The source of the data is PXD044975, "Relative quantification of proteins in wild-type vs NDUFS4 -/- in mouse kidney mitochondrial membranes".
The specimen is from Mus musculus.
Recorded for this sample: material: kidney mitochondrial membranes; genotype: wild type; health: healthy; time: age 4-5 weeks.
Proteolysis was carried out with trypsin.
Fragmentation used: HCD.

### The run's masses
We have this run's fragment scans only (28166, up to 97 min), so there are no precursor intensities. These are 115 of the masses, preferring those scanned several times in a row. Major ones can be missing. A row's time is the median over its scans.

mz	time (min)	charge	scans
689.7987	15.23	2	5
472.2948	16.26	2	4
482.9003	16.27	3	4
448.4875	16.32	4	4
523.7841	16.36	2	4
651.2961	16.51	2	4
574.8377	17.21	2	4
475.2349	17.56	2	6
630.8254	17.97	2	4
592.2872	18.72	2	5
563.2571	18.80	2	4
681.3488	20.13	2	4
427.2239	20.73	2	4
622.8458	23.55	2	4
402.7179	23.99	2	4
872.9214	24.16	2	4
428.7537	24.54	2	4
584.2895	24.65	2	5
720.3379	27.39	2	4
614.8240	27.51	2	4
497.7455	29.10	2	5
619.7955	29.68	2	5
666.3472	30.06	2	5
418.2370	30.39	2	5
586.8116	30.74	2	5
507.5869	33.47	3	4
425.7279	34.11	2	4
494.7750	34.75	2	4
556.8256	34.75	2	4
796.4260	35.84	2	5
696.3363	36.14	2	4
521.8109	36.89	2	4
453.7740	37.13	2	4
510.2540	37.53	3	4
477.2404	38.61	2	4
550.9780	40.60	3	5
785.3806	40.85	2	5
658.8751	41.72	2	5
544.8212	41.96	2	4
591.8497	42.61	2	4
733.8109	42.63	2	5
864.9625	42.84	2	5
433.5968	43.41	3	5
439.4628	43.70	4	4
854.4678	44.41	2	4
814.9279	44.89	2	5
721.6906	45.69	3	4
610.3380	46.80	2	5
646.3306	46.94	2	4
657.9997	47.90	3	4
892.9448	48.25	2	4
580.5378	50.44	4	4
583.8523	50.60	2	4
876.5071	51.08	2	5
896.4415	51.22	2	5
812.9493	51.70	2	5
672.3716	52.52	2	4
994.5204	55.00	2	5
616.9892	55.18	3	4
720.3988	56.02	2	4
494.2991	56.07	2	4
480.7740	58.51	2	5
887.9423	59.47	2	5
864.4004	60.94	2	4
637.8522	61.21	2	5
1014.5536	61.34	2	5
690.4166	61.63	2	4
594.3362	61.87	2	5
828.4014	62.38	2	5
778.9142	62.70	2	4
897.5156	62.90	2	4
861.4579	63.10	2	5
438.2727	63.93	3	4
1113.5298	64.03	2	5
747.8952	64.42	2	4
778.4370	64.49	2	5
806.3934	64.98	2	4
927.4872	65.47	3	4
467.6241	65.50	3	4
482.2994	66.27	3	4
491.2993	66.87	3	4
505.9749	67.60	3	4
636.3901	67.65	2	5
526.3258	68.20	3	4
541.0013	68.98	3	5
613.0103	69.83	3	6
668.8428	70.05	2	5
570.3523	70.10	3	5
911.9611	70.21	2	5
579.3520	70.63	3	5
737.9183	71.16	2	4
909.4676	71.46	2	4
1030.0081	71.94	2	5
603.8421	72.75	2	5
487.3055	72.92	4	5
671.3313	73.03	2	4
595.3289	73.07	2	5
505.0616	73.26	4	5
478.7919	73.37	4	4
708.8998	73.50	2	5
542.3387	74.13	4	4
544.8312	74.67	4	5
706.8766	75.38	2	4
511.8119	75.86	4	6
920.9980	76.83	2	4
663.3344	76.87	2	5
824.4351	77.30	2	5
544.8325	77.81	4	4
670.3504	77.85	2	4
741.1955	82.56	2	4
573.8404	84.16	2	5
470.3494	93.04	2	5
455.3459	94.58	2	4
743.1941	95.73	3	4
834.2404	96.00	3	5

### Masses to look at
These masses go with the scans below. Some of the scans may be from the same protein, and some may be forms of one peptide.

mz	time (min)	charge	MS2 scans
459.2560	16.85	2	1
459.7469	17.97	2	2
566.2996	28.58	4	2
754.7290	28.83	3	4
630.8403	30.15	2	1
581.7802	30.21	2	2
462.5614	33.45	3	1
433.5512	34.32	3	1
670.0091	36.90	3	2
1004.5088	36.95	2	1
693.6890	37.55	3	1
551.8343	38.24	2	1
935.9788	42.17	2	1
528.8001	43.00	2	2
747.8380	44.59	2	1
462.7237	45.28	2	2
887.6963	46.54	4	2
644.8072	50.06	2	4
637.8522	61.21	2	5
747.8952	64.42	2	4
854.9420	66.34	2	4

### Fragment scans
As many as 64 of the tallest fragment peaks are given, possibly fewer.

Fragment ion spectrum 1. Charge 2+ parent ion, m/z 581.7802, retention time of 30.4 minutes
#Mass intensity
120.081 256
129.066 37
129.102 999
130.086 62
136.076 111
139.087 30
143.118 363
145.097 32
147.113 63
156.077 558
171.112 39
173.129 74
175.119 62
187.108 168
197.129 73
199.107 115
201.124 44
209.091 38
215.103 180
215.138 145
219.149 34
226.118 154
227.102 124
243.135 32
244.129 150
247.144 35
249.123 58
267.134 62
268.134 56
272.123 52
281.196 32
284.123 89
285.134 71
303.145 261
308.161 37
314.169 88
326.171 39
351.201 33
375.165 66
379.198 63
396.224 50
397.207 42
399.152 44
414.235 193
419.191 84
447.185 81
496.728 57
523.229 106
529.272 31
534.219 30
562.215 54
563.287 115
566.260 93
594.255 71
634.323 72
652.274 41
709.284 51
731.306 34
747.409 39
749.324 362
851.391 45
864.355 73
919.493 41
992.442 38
Top candidate: GIKDPEGYFH, near certain, 99%
From: Acyl-coenzyme A synthetase ACSM2, mitochondrial (Acsm2, Q8K0L3)
Fragment ions: 120.081 imm(F) | 136.076 imm(Y) | 143.118 a_2+ | 156.077 y_1+ | 171.112 b_2+ | 247.144 b_5-H2O++ | 281.196 b_3-H2O+ | 284.123 int(PEG) | 285.134 y_2-H2O+ | 303.145 y_2+ | 375.165 y_6++ | 396.224 b_4-H2O+ | 397.207 b_4-NH3+ | 399.152 int(DPEG) | 414.235 b_4+ | 447.185 int(PEGY) | 496.728 y_8++ | 523.229 y_4+ | 594.255 int(PEGYF) | 652.274 y_5+ | 731.306 y_6-H2O+ | 749.324 y_6+ | 864.355 y_7+ | 992.442 y_8+

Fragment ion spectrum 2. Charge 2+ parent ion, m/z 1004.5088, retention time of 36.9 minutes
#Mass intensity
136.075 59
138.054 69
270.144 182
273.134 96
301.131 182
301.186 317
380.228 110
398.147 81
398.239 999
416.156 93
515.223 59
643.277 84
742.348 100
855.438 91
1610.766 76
Top candidate: HYDVQVIDEQGNVLPPGK, very likely, 90%
From: Acyl-coenzyme A synthetase ACSM2, mitochondrial (Acsm2, Q8K0L3)
Fragment ions: 136.075 imm(Y) | 273.134 a_2+ | 301.131 b_2+ | 301.186 y_3+ | 380.228 y_4-H2O+ | 398.147 b_3-H2O+ | 398.239 y_4+ | 416.156 b_3+ | 515.223 b_4+ | 643.277 b_5+ | 742.348 b_6+ | 855.438 b_7+ | 1610.766 b_14+

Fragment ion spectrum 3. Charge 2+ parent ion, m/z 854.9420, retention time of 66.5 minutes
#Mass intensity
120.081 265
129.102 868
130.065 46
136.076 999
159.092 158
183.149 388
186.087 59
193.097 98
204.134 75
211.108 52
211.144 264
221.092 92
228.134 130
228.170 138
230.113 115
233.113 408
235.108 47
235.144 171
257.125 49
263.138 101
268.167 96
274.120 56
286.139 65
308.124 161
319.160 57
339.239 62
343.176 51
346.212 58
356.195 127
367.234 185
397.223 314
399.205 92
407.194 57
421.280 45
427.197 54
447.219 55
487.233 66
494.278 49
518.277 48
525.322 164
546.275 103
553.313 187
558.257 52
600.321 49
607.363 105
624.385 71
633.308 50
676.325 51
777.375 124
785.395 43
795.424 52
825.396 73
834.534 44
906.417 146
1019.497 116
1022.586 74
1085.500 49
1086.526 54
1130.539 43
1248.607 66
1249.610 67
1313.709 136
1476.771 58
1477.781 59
Top candidate: VKPIWPIGMFSGYVD, very likely, 85%
From: Acyl-coenzyme A synthetase ACSM2, mitochondrial (Acsm2, Q8K0L3)
Fragment ions: 120.081 imm(F) | 136.076 imm(Y) | 159.092 imm(W) | 211.144 b_2-NH3+ | 228.170 b_2+ | 233.113 y_2+ | 268.167 int(PIG) | 308.124 int(SGY) | 339.239 int(KPI) | 397.223 int(PIW) | 399.205 int(PIGM) | 407.194 int(SGYV) | 421.280 b_4-NH3+ | 494.278 int(PIWP) | 525.322 int(KPIW) | 546.275 int(PIGMF) | 607.363 b_5-NH3+ | 624.385 b_5+ | 633.308 int(PIGMFS) | 1022.586 b_9+ | 1085.500 y_10+ | 1313.709 b_12+ | 1476.771 b_13+ | 1477.781 b_13+ iso1

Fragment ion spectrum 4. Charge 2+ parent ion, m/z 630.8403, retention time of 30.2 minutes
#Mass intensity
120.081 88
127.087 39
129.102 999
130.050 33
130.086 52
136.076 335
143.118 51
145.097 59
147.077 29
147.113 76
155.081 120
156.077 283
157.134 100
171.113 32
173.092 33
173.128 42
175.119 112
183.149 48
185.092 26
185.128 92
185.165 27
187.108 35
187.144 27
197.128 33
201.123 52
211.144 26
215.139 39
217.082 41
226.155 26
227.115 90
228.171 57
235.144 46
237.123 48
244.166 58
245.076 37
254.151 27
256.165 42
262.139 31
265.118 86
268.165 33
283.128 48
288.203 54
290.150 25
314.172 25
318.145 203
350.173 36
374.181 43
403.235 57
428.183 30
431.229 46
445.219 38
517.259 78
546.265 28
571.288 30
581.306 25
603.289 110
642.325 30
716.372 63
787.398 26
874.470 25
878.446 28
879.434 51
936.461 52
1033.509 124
Top candidate: VKPGYLGTAFAH, near certain, 99%
From: Acyl-coenzyme A synthetase ACSM2, mitochondrial (Acsm2, Q8K0L3)
Fragment ions: 120.081 imm(F) | 136.076 imm(Y) | 156.077 y_1+ | 211.144 b_2-NH3+ | 227.115 y_2+ | 228.171 b_2+ | 290.150 int(AFA) | 318.145 int(PGY) | 374.181 y_3+ | 431.229 int(PGYL) | 445.219 y_4+ | 517.259 y_10++ | 546.265 y_5+ | 581.306 y_11++ | 603.289 y_6+ | 716.372 y_7+ | 879.434 y_8+ | 936.461 y_9+ | 1033.509 y_10+

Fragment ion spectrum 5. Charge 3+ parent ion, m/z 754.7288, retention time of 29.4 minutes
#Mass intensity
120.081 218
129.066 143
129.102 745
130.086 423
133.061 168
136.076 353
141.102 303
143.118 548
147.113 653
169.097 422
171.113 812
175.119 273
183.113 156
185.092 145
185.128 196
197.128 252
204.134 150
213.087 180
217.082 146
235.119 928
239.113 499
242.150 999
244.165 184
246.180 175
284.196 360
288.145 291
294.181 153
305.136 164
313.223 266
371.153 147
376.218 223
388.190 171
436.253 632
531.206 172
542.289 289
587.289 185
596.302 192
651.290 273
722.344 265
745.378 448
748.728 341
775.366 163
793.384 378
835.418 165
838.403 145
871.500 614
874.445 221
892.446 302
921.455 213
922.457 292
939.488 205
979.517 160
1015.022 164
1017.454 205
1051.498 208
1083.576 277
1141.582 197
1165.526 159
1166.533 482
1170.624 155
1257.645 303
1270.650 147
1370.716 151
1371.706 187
Top candidate: HPAVSETAVISSPDPSRGEVVK, very likely, 90%
From: Acyl-coenzyme A synthetase ACSM2, mitochondrial (Acsm2, Q8K0L3)
Fragment ions: 129.102 y_1-H2O+ | 130.086 y_1-NH3+ | 147.113 y_1+ | 235.119 b_2+ | 246.180 y_2+ | 284.196 int(AVI) | 288.145 b_3-H2O+ | 388.190 b_8-H2O++ | 436.253 y_8++ | 542.289 y_10++ | 722.344 b_7+ | 748.728 precursor-H2O+++ | 775.366 b_8-H2O+ | 793.384 b_8+ | 871.500 y_8+ | 874.445 b_9-H2O+ | 892.446 b_9+ | 1083.576 y_10+ | 1170.624 y_11+ | 1257.645 y_12+ | 1370.716 y_13+

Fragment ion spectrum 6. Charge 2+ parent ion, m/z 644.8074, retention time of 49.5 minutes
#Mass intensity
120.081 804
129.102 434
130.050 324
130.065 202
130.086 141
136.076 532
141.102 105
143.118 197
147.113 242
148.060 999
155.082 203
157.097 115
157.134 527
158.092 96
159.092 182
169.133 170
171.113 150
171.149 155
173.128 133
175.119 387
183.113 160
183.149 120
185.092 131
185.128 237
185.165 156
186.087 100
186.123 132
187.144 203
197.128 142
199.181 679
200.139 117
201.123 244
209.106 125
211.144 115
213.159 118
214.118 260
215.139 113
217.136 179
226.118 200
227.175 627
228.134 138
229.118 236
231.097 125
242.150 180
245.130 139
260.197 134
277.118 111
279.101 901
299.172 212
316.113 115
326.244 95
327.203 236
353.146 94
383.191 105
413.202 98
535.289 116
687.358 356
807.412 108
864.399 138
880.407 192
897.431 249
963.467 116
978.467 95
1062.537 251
Top candidate: IGPSEVENALME, likely, 75%
From: Acyl-coenzyme A synthetase ACSM2, mitochondrial (Acsm2, Q8K0L3), if the peptide is right
Fragment ions: 130.050 y_1-H2O+ | 143.118 a_2+ | 148.060 y_1+ | 171.113 b_2+ | 279.101 y_2+ | 299.172 int(NAL) | 413.202 int(PSEV) | 880.407 b_9-NH3+ | 897.431 b_9+

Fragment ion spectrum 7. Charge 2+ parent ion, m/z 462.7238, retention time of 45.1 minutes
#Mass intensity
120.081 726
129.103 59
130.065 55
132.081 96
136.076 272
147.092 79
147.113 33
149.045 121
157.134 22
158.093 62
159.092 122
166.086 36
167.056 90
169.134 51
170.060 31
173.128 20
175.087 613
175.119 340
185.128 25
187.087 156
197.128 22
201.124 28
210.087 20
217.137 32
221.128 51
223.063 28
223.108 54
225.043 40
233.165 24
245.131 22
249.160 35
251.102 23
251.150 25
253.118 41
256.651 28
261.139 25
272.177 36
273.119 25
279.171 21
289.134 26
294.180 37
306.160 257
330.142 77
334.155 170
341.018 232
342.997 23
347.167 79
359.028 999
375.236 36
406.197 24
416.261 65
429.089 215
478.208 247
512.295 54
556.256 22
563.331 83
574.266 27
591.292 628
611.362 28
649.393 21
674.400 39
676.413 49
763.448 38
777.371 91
Top candidate: FWLMGDR, near certain, 99%
From: Acyl-coenzyme A synthetase ACSM2, mitochondrial (Acsm2, Q8K0L3)
Fragment ions: 120.081 imm(F) | 158.093 y_1-NH3+ | 159.092 imm(W) | 175.119 y_1+ | 273.119 y_2-NH3+ | 306.160 a_2+ | 330.142 y_3-NH3+ | 334.155 b_2+ | 347.167 y_3+ | 478.208 y_4+ | 574.266 y_5-NH3+ | 591.292 y_5+ | 777.371 y_6+

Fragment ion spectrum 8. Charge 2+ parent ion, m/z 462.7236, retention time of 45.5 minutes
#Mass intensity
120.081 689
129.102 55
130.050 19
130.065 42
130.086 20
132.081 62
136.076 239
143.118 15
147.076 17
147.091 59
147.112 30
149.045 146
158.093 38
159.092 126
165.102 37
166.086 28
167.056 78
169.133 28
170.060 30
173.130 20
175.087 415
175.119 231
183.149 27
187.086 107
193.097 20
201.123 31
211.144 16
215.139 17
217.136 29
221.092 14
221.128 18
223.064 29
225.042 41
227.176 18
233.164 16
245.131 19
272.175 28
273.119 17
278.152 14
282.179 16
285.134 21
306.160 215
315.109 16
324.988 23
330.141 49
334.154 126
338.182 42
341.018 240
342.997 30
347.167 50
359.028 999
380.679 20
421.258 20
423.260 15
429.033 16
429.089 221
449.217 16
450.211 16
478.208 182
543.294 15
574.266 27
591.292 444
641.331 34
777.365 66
The same precursor as scan 7 and at about the same time. Shared peaks include that scan's b_2+, y_1+, y_3+, y_4+, y_5+ and y_6+.
Top candidate: FWLMGDR, near certain, 99%
From: Acyl-coenzyme A synthetase ACSM2, mitochondrial (Acsm2, Q8K0L3)
Fragment ions: 120.081 imm(F) | 158.093 y_1-NH3+ | 159.092 imm(W) | 175.119 y_1+ | 273.119 y_2-NH3+ | 306.160 a_2+ | 330.141 y_3-NH3+ | 334.154 b_2+ | 347.167 y_3+ | 380.679 y_6-NH3++ | 478.208 y_4+ | 574.266 y_5-NH3+ | 591.292 y_5+ | 777.365 y_6+

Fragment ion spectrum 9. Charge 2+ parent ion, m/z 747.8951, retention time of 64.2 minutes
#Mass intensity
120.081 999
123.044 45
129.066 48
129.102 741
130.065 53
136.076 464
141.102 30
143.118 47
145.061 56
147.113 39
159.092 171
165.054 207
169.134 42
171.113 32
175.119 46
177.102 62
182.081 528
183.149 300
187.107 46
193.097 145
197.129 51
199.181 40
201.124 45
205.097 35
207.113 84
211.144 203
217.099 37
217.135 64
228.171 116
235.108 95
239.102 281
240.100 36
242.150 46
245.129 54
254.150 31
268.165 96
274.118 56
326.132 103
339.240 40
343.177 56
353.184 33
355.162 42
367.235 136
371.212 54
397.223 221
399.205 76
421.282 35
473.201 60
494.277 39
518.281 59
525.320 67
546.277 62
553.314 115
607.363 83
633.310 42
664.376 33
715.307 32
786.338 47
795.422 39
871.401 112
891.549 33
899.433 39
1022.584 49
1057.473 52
Against scan 3, the neutral mass is about 214.09 Da lighter. Recurring here: scan 3's b_2+ and b_9+. Moved by the same mass: scan 3's y_10+ to 871.401 (y_8+ here).
Top candidate: VKPIWPIGMFSGY, near certain, 99%
From: Acyl-coenzyme A synthetase ACSM2, mitochondrial (Acsm2, Q8K0L3)
Fragment ions: 120.081 imm(F) | 136.076 imm(Y) | 143.118 int(IG-CO) | 145.061 int(SG) | 159.092 imm(W) | 171.113 int(IG) | 182.081 y_1+ | 207.113 int(FS-CO) | 211.144 b_2-NH3+ | 217.099 int(FS-H2O) | 228.171 b_2+ | 235.108 int(FS) | 239.102 y_2+ | 268.165 int(PIG) | 326.132 y_3+ | 339.240 int(KPI) | 397.223 int(PIW) | 399.205 int(PIGM) | 421.282 b_4-NH3+ | 473.201 y_4+ | 494.277 int(PIWP) | 525.320 int(KPIW) | 546.277 int(PIGMF) | 607.363 b_5-NH3+ | 633.310 int(PIGMFS) | 871.401 y_8+ | 891.549 b_8+ | 1022.584 b_9+ | 1057.473 y_9+

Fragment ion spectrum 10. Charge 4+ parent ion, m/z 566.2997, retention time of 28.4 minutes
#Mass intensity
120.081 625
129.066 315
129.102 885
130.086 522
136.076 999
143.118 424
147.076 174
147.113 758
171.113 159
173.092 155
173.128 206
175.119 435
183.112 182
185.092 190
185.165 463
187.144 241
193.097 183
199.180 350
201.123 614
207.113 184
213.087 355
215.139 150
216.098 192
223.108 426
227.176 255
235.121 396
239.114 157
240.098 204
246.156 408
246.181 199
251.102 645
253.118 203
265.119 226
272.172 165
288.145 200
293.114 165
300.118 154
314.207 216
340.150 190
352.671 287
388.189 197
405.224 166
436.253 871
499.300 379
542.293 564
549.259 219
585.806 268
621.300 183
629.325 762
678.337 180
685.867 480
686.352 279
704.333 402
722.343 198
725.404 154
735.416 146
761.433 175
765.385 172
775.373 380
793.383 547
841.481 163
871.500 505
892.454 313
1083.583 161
Same neutral mass as scan 5, in a different charge state. Shared peaks include that scan's b_8+, b_9+, y_1+, y_2+, y_8+, y_8++, y_10+ and y_10++.
Top candidate: HPAVSETAVISSPDPSRGEVVK, near certain, 99%
From: Acyl-coenzyme A synthetase ACSM2, mitochondrial (Acsm2, Q8K0L3)
Fragment ions: 129.102 y_1-H2O+ | 130.086 y_1-NH3+ | 143.118 int(AV-CO) | 147.113 y_1+ | 171.113 int(AV) | 173.092 int(TA) | 173.128 y_3++ | 183.112 int(IS-H2O) | 185.092 int(SP) | 201.123 int(IS) | 213.087 int(PD) | 235.121 b_2+ | 246.181 y_2+ | 288.145 b_3-H2O+ | 300.118 int(SPD) | 352.671 b_7-H2O++ | 388.189 b_8-H2O++ | 405.224 b_4+ | 436.253 y_8++ | 542.293 y_10++ | 585.806 y_11++ | 621.300 b_6+ | 629.325 y_12++ | 685.867 y_13++ | 704.333 b_7-H2O+ | 722.343 b_7+ | 765.385 a_8+ | 775.373 b_8-H2O+ | 793.383 b_8+ | 871.500 y_8+ | 892.454 b_9+ | 1083.583 y_10+

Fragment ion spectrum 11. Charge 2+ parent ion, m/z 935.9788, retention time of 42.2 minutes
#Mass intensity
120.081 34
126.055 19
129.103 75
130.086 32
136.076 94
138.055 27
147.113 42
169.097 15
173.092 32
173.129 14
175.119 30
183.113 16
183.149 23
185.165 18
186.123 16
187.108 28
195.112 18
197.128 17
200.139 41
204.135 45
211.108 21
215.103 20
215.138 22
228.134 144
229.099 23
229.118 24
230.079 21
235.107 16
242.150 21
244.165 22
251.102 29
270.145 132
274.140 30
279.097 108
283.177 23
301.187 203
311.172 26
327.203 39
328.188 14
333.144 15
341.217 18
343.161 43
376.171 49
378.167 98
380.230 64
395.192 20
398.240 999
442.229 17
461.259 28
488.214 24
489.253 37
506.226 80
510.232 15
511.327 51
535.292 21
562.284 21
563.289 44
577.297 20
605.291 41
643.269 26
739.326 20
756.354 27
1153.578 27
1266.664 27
Relative to scan 2, this peptide measures about 137.06 Da lighter. Recurring here: scan 2's y_3+ and y_4+. Shifted by that mass: scan 2's b_3+ to 279.097 (b_2+ here), b_4+ to 378.167 (b_3+ here), b_5+ to 506.226 (b_4+ here), b_6+ to 605.291 (b_5+ here).
Top candidate: YDVQVIDEQGNVLPPGK, near certain, 99%
From: Acyl-coenzyme A synthetase ACSM2, mitochondrial (Acsm2, Q8K0L3)
Fragment ions: 129.103 y_1-H2O+ | 130.086 y_1-NH3+ | 136.076 imm(Y) | 147.113 y_1+ | 186.123 y_2-H2O+ | 187.108 y_2-NH3+ | 195.112 int(PP) | 200.139 int(VQ-CO) | 204.135 y_2+ | 215.103 int(DV) | 228.134 int(VQ) | 229.118 int(ID) | 251.102 a_2+ | 279.097 b_2+ | 283.177 y_3-H2O+ | 301.187 y_3+ | 327.203 int(VQV) | 328.188 int(VID) | 341.217 int(QVI) | 343.161 int(DVQ) | 378.167 b_3+ | 380.230 y_4-H2O+ | 398.240 y_4+ | 442.229 int(DVQV) | 488.214 b_4-H2O+ | 506.226 b_4+ | 511.327 y_5+ | 577.297 y_11++ | 605.291 b_5+ | 1153.578 y_11+ | 1266.664 y_12+

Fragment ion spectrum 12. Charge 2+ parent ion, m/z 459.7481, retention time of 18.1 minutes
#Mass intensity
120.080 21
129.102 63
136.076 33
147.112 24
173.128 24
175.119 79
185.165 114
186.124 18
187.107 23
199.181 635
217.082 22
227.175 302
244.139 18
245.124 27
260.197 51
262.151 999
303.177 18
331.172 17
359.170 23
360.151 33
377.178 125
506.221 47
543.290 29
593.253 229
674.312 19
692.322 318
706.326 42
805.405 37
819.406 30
Top candidate: LLVSEN[Deamidated]SR, near certain, 99%
From: Acyl-coenzyme A synthetase ACSM2, mitochondrial (Acsm2, Q8K0L3)
Fragment ions: 175.119 y_1+ | 187.107 int(VS) | 199.181 a_2+ | 217.082 int(SE) | 227.175 b_2+ | 244.139 y_2-H2O+ | 245.124 y_2-NH3+ | 262.151 y_2+ | 359.170 y_3-H2O+ | 360.151 y_3-NH3+ | 377.178 y_3+ | 506.221 y_4+ | 593.253 y_5+ | 674.312 y_6-H2O+ | 692.322 y_6+ | 805.405 y_7+

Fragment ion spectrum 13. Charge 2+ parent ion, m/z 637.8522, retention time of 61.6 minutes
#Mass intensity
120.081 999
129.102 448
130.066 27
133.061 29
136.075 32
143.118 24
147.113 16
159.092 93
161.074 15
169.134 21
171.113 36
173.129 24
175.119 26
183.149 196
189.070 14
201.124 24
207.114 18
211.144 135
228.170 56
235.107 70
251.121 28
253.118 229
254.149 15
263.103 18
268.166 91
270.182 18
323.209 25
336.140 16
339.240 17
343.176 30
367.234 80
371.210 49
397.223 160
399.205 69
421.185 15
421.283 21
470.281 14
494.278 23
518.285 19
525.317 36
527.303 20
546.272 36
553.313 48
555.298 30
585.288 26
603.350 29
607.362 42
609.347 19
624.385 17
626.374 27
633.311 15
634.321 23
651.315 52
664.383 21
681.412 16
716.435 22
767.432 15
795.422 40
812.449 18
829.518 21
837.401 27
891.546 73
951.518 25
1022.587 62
Relative to scan 9, the neutral mass is about 220.09 Da lighter. The peaks in common include scan 9's b_2+, b_8+ and b_9+. Shifted by that mass: that scan's y_4+ to 253.118 (y_2+ here), y_8+ to 651.315 (y_6+ here), y_9+ to 837.401 (y_7+ here).
Top candidate: VKPIWPIGMFS, near certain, 99%
From: Acyl-coenzyme A synthetase ACSM2, mitochondrial (Acsm2, Q8K0L3)
Fragment ions: 120.081 imm(F) | 143.118 int(IG-CO) | 159.092 imm(W) | 161.074 int(GM-CO) | 171.113 int(IG) | 189.070 int(GM) | 211.144 b_2-NH3+ | 228.170 b_2+ | 235.107 y_2-H2O+ | 253.118 y_2+ | 268.166 int(PIG) | 339.240 int(KPI) | 397.223 int(PIW) | 399.205 int(PIGM) | 421.283 b_4-NH3+ | 494.278 int(PIWP) | 525.317 int(KPIW) | 546.272 int(PIGMF) | 607.362 b_5-NH3+ | 624.385 b_5+ | 633.311 y_6-H2O+ | 651.315 y_6+ | 664.383 int(PIWPIG) | 837.401 y_7+ | 891.546 b_8+ | 1022.587 b_9+

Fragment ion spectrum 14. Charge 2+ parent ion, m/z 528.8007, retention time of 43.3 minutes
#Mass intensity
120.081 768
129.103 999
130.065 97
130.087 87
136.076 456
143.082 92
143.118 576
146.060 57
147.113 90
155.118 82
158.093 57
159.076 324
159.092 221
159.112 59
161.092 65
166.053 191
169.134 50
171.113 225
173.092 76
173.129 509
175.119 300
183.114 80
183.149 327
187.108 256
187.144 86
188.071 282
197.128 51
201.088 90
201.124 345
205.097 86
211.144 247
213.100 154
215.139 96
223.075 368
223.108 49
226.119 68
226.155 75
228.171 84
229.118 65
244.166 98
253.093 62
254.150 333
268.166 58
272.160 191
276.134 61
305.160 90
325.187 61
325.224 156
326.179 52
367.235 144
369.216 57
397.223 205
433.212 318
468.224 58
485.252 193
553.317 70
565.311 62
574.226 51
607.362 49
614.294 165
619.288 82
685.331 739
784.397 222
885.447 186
Against scan 13, the neutral mass is about 218.10 Da lighter. Recurring here: that scan's b_2+. Moved by the same mass: that scan's y_6+ to 433.212 (y_4+ here), y_7+ to 619.288 (y_5+ here).
Top candidate: VKPIWPIGM[Oxidation], likely, 75%
From: Acyl-coenzyme A synthetase ACSM2, mitochondrial (Acsm2, Q8K0L3), if the peptide is right
Fragment ions: 159.076 y_2-CH4SO+ | 159.092 imm(W) | 166.053 y_1+ | 211.144 b_2-NH3+ | 223.075 y_2+ | 228.171 b_2+ | 272.160 y_3-CH4SO+ | 325.224 b_3+ | 369.216 y_4-CH4SO+ | 433.212 y_4+ | 607.362 b_5-NH3+ | 619.288 y_5+

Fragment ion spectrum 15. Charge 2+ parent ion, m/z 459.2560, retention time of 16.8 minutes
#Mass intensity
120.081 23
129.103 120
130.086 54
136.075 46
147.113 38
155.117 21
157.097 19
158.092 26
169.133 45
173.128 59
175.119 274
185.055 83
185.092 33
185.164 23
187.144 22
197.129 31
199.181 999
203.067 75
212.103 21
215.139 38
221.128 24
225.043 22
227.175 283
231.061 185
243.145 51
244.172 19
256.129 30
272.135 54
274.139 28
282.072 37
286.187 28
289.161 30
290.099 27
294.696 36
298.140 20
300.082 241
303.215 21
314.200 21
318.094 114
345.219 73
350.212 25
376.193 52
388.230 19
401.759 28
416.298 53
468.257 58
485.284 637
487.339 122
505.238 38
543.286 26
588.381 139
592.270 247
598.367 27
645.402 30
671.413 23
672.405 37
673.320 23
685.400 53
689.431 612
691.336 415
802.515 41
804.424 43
Compared with scan 12, the neutral mass is about 0.98 Da lighter. Recurring here: that scan's b_2+ and y_1+. Moved by the same mass: scan 12's y_3+ to 376.193, y_4+ to 505.238, y_5+ to 592.270, y_6+ to 691.336, y_7+ to 804.424.
Top candidate: LLVSENSR, near certain, 98%
From: Acyl-coenzyme A synthetase ACSM2, mitochondrial (Acsm2, Q8K0L3)
Fragment ions: 158.092 y_1-NH3+ | 175.119 y_1+ | 199.181 a_2+ | 227.175 b_2+ | 376.193 y_3+ | 505.238 y_4+ | 592.270 y_5+ | 673.320 y_6-H2O+ | 691.336 y_6+ | 804.424 y_7+
Further peaks fit a co-eluting peptide: LITTALKR (2+), giving 303.215 y_2+ | 416.298 y_3+ | 487.339 y_4+ | 588.381 y_5+ | 689.431 y_6+ | 802.515 y_7+

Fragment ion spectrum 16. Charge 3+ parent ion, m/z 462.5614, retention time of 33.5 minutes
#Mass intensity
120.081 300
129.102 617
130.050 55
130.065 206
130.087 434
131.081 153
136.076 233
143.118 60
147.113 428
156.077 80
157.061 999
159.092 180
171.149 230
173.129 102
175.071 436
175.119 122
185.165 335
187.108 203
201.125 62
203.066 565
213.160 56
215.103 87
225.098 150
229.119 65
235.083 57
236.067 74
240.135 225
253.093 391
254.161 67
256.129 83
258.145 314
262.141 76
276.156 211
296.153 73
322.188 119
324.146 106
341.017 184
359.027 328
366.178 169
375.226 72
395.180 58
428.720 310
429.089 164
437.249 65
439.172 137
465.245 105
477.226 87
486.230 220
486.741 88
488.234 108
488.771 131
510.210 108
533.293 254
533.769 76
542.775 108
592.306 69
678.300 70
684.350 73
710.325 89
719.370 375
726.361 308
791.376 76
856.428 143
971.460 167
Top candidate: SDVIDHWASVEK, near certain, 99%
From: Acyl-coenzyme A synthetase ACSM2, mitochondrial (Acsm2, Q8K0L3)
Fragment ions: 129.102 y_1-H2O+ | 130.087 y_1-NH3+ | 147.113 y_1+ | 159.092 imm(W) | 175.071 a_2+ | 203.066 b_2+ | 258.145 y_2-H2O+ | 276.156 y_2+ | 366.178 int(IDH) | 375.226 y_3+ | 395.180 int(HWA) | 428.720 y_7++ | 439.172 int(DHW) | 465.245 int(VIDH) | 477.226 y_8-H2O++ | 486.230 y_8++ | 510.210 int(DHWA) | 533.293 y_5+ | 533.769 y_9-H2O++ | 542.775 y_9++ | 592.306 y_10++ | 719.370 y_6+ | 856.428 y_7+ | 971.460 y_8+

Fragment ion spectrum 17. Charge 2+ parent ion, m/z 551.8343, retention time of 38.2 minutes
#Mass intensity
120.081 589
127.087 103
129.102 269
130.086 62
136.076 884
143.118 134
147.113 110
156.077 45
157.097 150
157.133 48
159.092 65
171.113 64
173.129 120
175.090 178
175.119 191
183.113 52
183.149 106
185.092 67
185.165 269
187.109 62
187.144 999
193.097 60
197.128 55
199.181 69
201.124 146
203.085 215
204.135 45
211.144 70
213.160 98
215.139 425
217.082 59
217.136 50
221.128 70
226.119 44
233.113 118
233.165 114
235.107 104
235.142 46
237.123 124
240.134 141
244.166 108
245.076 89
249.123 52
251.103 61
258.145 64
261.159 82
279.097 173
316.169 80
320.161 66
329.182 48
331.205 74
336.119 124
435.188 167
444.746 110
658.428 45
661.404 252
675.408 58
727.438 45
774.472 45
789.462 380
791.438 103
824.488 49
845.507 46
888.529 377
Top candidate: TLVGAPIIYR, toss-up, 60%
From: Acyl-coenzyme A synthetase ACSM2, mitochondrial (Acsm2, Q8K0L3), if the peptide is right
Fragment ions: 136.076 imm(Y) | 175.119 y_1+ | 187.144 a_2+ | 197.128 b_2-H2O+ | 215.139 b_2+ | 226.119 int(GAP) | 331.205 y_5++ | 661.404 y_5+ | 789.462 y_7+ | 888.529 y_8+

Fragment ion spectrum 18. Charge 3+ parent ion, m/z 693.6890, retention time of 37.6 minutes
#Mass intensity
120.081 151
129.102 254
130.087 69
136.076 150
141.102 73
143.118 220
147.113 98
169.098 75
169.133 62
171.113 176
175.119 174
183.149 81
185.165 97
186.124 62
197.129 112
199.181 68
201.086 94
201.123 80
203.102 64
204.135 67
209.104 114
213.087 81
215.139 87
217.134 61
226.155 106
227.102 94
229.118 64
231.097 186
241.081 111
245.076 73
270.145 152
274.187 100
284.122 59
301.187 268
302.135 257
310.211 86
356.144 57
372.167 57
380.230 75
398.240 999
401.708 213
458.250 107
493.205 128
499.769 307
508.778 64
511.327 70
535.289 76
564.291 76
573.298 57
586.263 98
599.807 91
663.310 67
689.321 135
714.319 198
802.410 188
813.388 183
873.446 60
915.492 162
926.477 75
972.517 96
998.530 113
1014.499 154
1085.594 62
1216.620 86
Against scan 2, this peptide measures about 71.04 Da heavier. The peaks in common include that scan's y_3+ and y_4+. Moved by the same mass: that scan's b_2+ to 372.167 (b_3+ here), b_4+ to 586.263 (b_5+ here), b_5+ to 714.319 (b_6+ here), b_6+ to 813.388 (b_7+ here), b_7+ to 926.477 (b_8+ here).
Top candidate: AHYDVQVIDEQGNVLPPGK, near certain, 99%
From: Acyl-coenzyme A synthetase ACSM2, mitochondrial (Acsm2, Q8K0L3)
Fragment ions: 129.102 y_1-H2O+ | 130.087 y_1-NH3+ | 136.076 imm(Y) | 147.113 y_1+ | 186.124 y_2-H2O+ | 204.135 y_2+ | 209.104 b_2+ | 301.187 y_3+ | 310.211 int(VLP) | 372.167 b_3+ | 380.230 y_4-H2O+ | 398.240 y_4+ | 511.327 y_5+ | 586.263 b_5+ | 714.319 b_6+ | 813.388 b_7+ | 926.477 b_8+

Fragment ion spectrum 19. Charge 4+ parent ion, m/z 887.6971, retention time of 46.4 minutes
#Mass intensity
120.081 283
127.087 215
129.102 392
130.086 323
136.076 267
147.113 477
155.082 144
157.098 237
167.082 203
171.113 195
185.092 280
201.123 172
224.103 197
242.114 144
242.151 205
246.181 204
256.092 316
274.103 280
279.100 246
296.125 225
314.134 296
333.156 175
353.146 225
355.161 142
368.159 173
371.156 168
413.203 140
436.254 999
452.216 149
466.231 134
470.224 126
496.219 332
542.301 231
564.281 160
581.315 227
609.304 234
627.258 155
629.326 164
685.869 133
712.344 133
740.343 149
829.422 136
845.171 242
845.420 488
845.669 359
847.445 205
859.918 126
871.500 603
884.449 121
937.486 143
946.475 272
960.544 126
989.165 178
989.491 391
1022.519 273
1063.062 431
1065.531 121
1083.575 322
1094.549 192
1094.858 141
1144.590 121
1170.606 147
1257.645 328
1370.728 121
Compared with scan 10, the neutral mass is about 1285.59 Da heavier. Recurring here: that scan's y_1+, y_2+, y_8+, y_8++, y_10+, y_12++ and y_13++.
Top candidate: IGPSEVENALM[Oxidation]EHPAVSETAVISSPDPSRGEVVK, very likely, 90%
From: Acyl-coenzyme A synthetase ACSM2, mitochondrial (Acsm2, Q8K0L3)
Fragment ions: 129.102 y_1-H2O+ | 130.086 y_1-NH3+ | 147.113 y_1+ | 171.113 b_2+ | 224.103 int(GPS-H2O) | 242.114 int(GPS) | 246.181 y_2+ | 296.125 int(PSE-H2O) | 314.134 int(PSE) | 371.156 int(GPSE) | 413.203 int(PSEV) | 436.254 y_8++ | 466.231 b_5-H2O+ | 629.326 y_12++ | 685.869 y_13++ | 845.171 y_32++++ | 845.420 y_32++++ iso1 | 845.669 y_32++++ iso2 | 871.500 y_8+ | 884.449 y_25+++ | 989.165 y_28+++ | 989.491 y_28+++ iso1 | 1063.062 y_21++ | 1083.575 y_10+ | 1170.606 y_11+ | 1257.645 y_12+ | 1370.728 y_13+

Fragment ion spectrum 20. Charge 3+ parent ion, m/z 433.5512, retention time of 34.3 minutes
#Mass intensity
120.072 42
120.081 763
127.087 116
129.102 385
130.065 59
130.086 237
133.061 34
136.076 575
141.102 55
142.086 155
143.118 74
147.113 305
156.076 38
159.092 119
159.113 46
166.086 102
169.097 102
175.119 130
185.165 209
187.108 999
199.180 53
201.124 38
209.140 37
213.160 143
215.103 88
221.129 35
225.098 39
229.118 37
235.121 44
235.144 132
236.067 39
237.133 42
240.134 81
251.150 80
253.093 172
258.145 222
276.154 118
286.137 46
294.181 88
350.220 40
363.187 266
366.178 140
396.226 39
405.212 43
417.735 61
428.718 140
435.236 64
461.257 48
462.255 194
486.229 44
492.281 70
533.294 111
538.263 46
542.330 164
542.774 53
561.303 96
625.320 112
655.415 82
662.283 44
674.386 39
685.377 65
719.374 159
Relative to scan 16, the neutral mass is about 87.03 Da lighter. Shared peaks include scan 16's y_1+, y_2+, y_5+, y_6+, y_7++, y_8++ and y_9++.
Top candidate: DVIDHWASVEK, near certain, 99%
From: Acyl-coenzyme A synthetase ACSM2, mitochondrial (Acsm2, Q8K0L3)
Fragment ions: 129.102 y_1-H2O+ | 130.086 y_1-NH3+ | 147.113 y_1+ | 159.092 imm(W) | 187.108 a_2+ | 215.103 b_2+ | 258.145 y_2-H2O+ | 276.154 y_2+ | 366.178 int(IDH) | 428.718 y_7++ | 462.255 y_4+ | 486.229 y_8++ | 533.294 y_5+ | 542.774 y_9++ | 719.374 y_6+

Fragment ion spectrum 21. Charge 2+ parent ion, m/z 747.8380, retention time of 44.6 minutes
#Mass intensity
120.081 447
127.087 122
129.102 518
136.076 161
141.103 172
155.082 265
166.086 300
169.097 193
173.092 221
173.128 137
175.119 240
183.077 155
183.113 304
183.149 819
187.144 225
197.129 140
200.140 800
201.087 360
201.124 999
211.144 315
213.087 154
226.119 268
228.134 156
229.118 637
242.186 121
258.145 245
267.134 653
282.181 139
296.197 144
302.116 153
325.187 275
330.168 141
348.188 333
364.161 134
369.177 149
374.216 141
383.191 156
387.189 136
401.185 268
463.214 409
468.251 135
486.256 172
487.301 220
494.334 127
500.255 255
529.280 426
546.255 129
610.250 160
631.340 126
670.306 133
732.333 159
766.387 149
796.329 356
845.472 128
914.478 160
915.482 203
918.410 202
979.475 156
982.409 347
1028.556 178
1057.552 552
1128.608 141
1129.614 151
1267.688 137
Top candidate: SSGPALWWM[Oxidation]N[Deamidated]GSGK, very likely, 85%
From: Acyl-coenzyme A synthetase ACSM2, mitochondrial (Acsm2, Q8K0L3)
Fragment ions: 129.102 y_1-H2O+ | 348.188 y_4+ | 463.214 y_5+ | 546.255 y_6-CH4SO+ | 610.250 y_6+ | 732.333 y_7-CH4SO+ | 796.329 y_7+ | 918.410 y_8-CH4SO+ | 982.409 y_8+

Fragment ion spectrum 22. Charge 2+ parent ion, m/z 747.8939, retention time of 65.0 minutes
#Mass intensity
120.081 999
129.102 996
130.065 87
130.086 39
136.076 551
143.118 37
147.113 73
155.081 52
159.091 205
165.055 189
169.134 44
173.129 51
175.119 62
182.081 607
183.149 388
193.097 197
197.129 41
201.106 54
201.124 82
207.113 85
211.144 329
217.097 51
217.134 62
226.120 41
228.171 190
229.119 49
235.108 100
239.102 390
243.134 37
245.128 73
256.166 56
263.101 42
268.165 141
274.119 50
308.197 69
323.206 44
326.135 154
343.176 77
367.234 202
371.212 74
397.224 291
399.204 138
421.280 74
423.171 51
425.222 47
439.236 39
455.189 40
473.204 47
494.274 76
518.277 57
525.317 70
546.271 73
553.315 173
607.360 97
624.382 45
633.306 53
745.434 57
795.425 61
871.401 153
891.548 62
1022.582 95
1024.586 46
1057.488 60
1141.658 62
Same precursor as scan 9. The peaks in common include that scan's b_8+, b_9+, y_1+, y_2+, y_3+, y_4+, y_8+ and y_9+.
Top candidate: VKPIWPIGMFSGY, near certain, 98%
From: Acyl-coenzyme A synthetase ACSM2, mitochondrial (Acsm2, Q8K0L3)
Fragment ions: 120.081 imm(F) | 136.076 imm(Y) | 159.091 imm(W) | 182.081 y_1+ | 207.113 int(FS-CO) | 211.144 b_2-NH3+ | 217.097 int(FS-H2O) | 228.171 b_2+ | 235.108 int(FS) | 239.102 y_2+ | 268.165 int(PIG) | 308.197 b_3-NH3+ | 326.135 y_3+ | 397.224 int(PIW) | 399.204 int(PIGM) | 421.280 b_4-NH3+ | 423.171 int(GMFS) | 455.189 y_4-H2O+ | 473.204 y_4+ | 494.274 int(PIWP) | 525.317 int(KPIW) | 546.271 int(PIGMF) | 607.360 b_5-NH3+ | 624.382 b_5+ | 633.306 int(PIGMFS) | 871.401 y_8+ | 891.548 b_8+ | 1022.582 b_9+ | 1057.488 y_9+

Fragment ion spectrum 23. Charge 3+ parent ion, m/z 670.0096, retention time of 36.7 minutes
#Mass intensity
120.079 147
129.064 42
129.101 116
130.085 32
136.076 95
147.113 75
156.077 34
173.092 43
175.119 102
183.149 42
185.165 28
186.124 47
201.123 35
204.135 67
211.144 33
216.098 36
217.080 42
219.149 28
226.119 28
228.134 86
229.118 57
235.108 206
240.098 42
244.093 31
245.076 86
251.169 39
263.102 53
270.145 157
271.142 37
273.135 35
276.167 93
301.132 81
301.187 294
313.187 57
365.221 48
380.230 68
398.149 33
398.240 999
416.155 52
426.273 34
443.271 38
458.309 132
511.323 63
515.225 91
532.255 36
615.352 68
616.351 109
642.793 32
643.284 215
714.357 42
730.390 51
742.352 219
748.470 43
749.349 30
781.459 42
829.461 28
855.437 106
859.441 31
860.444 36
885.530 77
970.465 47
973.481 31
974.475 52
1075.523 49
Same neutral mass as scan 2, in a different charge state and at about the same time. The peaks in common include scan 2's b_2+, b_3+, b_4+, b_5+, b_6+, b_7+, y_3+ and y_4+.
Top candidate: HYDVQVIDEQGNVLPPGK, near certain, 99%
From: Acyl-coenzyme A synthetase ACSM2, mitochondrial (Acsm2, Q8K0L3)
Fragment ions: 129.101 y_1-H2O+ | 130.085 y_1-NH3+ | 136.076 imm(Y) | 147.113 y_1+ | 183.149 int(LP-CO) | 186.124 y_2-H2O+ | 201.123 int(ID-CO) | 204.135 y_2+ | 211.144 int(LP) | 217.080 int(DE-CO) | 228.134 int(VQ) | 229.118 int(ID) | 245.076 int(DE) | 271.142 int(GNV) | 273.135 a_2+ | 301.132 b_2+ | 301.187 y_3+ | 365.221 int(LPPG) | 380.230 y_4-H2O+ | 398.149 b_3-H2O+ | 398.240 y_4+ | 416.155 b_3+ | 511.323 y_5+ | 515.225 b_4+ | 642.793 b_11++ | 643.284 b_5+ | 714.357 a_6+ | 742.352 b_6+ | 749.349 b_13++ | 781.459 y_8+ | 855.437 b_7+ | 970.465 b_8+

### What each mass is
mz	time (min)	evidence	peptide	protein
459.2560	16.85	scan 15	LLVSENSR	Acsm2
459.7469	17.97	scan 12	LLVSEN[Deamidated]SR	Acsm2
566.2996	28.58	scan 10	HPAVSETAVISSPDPSRGEVVK	Acsm2
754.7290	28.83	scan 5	HPAVSETAVISSPDPSRGEVVK	Acsm2
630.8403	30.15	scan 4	VKPGYLGTAFAH	Acsm2
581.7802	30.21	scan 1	GIKDPEGYFH	Acsm2
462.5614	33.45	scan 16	SDVIDHWASVEK	Acsm2
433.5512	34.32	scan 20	DVIDHWASVEK	Acsm2
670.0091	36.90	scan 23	HYDVQVIDEQGNVLPPGK	Acsm2
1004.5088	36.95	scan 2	HYDVQVIDEQGNVLPPGK	Acsm2
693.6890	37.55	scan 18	AHYDVQVIDEQGNVLPPGK	Acsm2
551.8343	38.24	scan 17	TLVGAPIIYR (uncertain)	Acsm2, if the peptide is right
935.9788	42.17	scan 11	YDVQVIDEQGNVLPPGK	Acsm2
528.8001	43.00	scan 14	VKPIWPIGM[Oxidation] (uncertain)	Acsm2, if the peptide is right
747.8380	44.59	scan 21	SSGPALWWM[Oxidation]N[Deamidated]GSGK	Acsm2
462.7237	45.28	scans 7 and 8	FWLMGDR	Acsm2
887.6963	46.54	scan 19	IGPSEVENALM[Oxidation]EHPAVSETAVISSPDPSRGEVVK	Acsm2
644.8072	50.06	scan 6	IGPSEVENALME (uncertain)	Acsm2, if the peptide is right
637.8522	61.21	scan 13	VKPIWPIGMFS	Acsm2
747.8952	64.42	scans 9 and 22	VKPIWPIGMFSGY	Acsm2
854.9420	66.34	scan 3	VKPIWPIGMFSGYVD	Acsm2

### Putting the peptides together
- Scans 1, 2, 3, 4, 5, 7, 8, 9, 10, 11, 12, 13, 15, 16, 18, 19, 20, 21, 22 and 23: 15 peptides of Acyl-coenzyme A synthetase ACSM2, mitochondrial (Acsm2, Q8K0L3). These scans cover residues 48-59, 64-77, 181-188, 379-407, 415-429, 442-458 and 474-507 of its 575 residues. Scans 6, 14 and 17 may belong here too.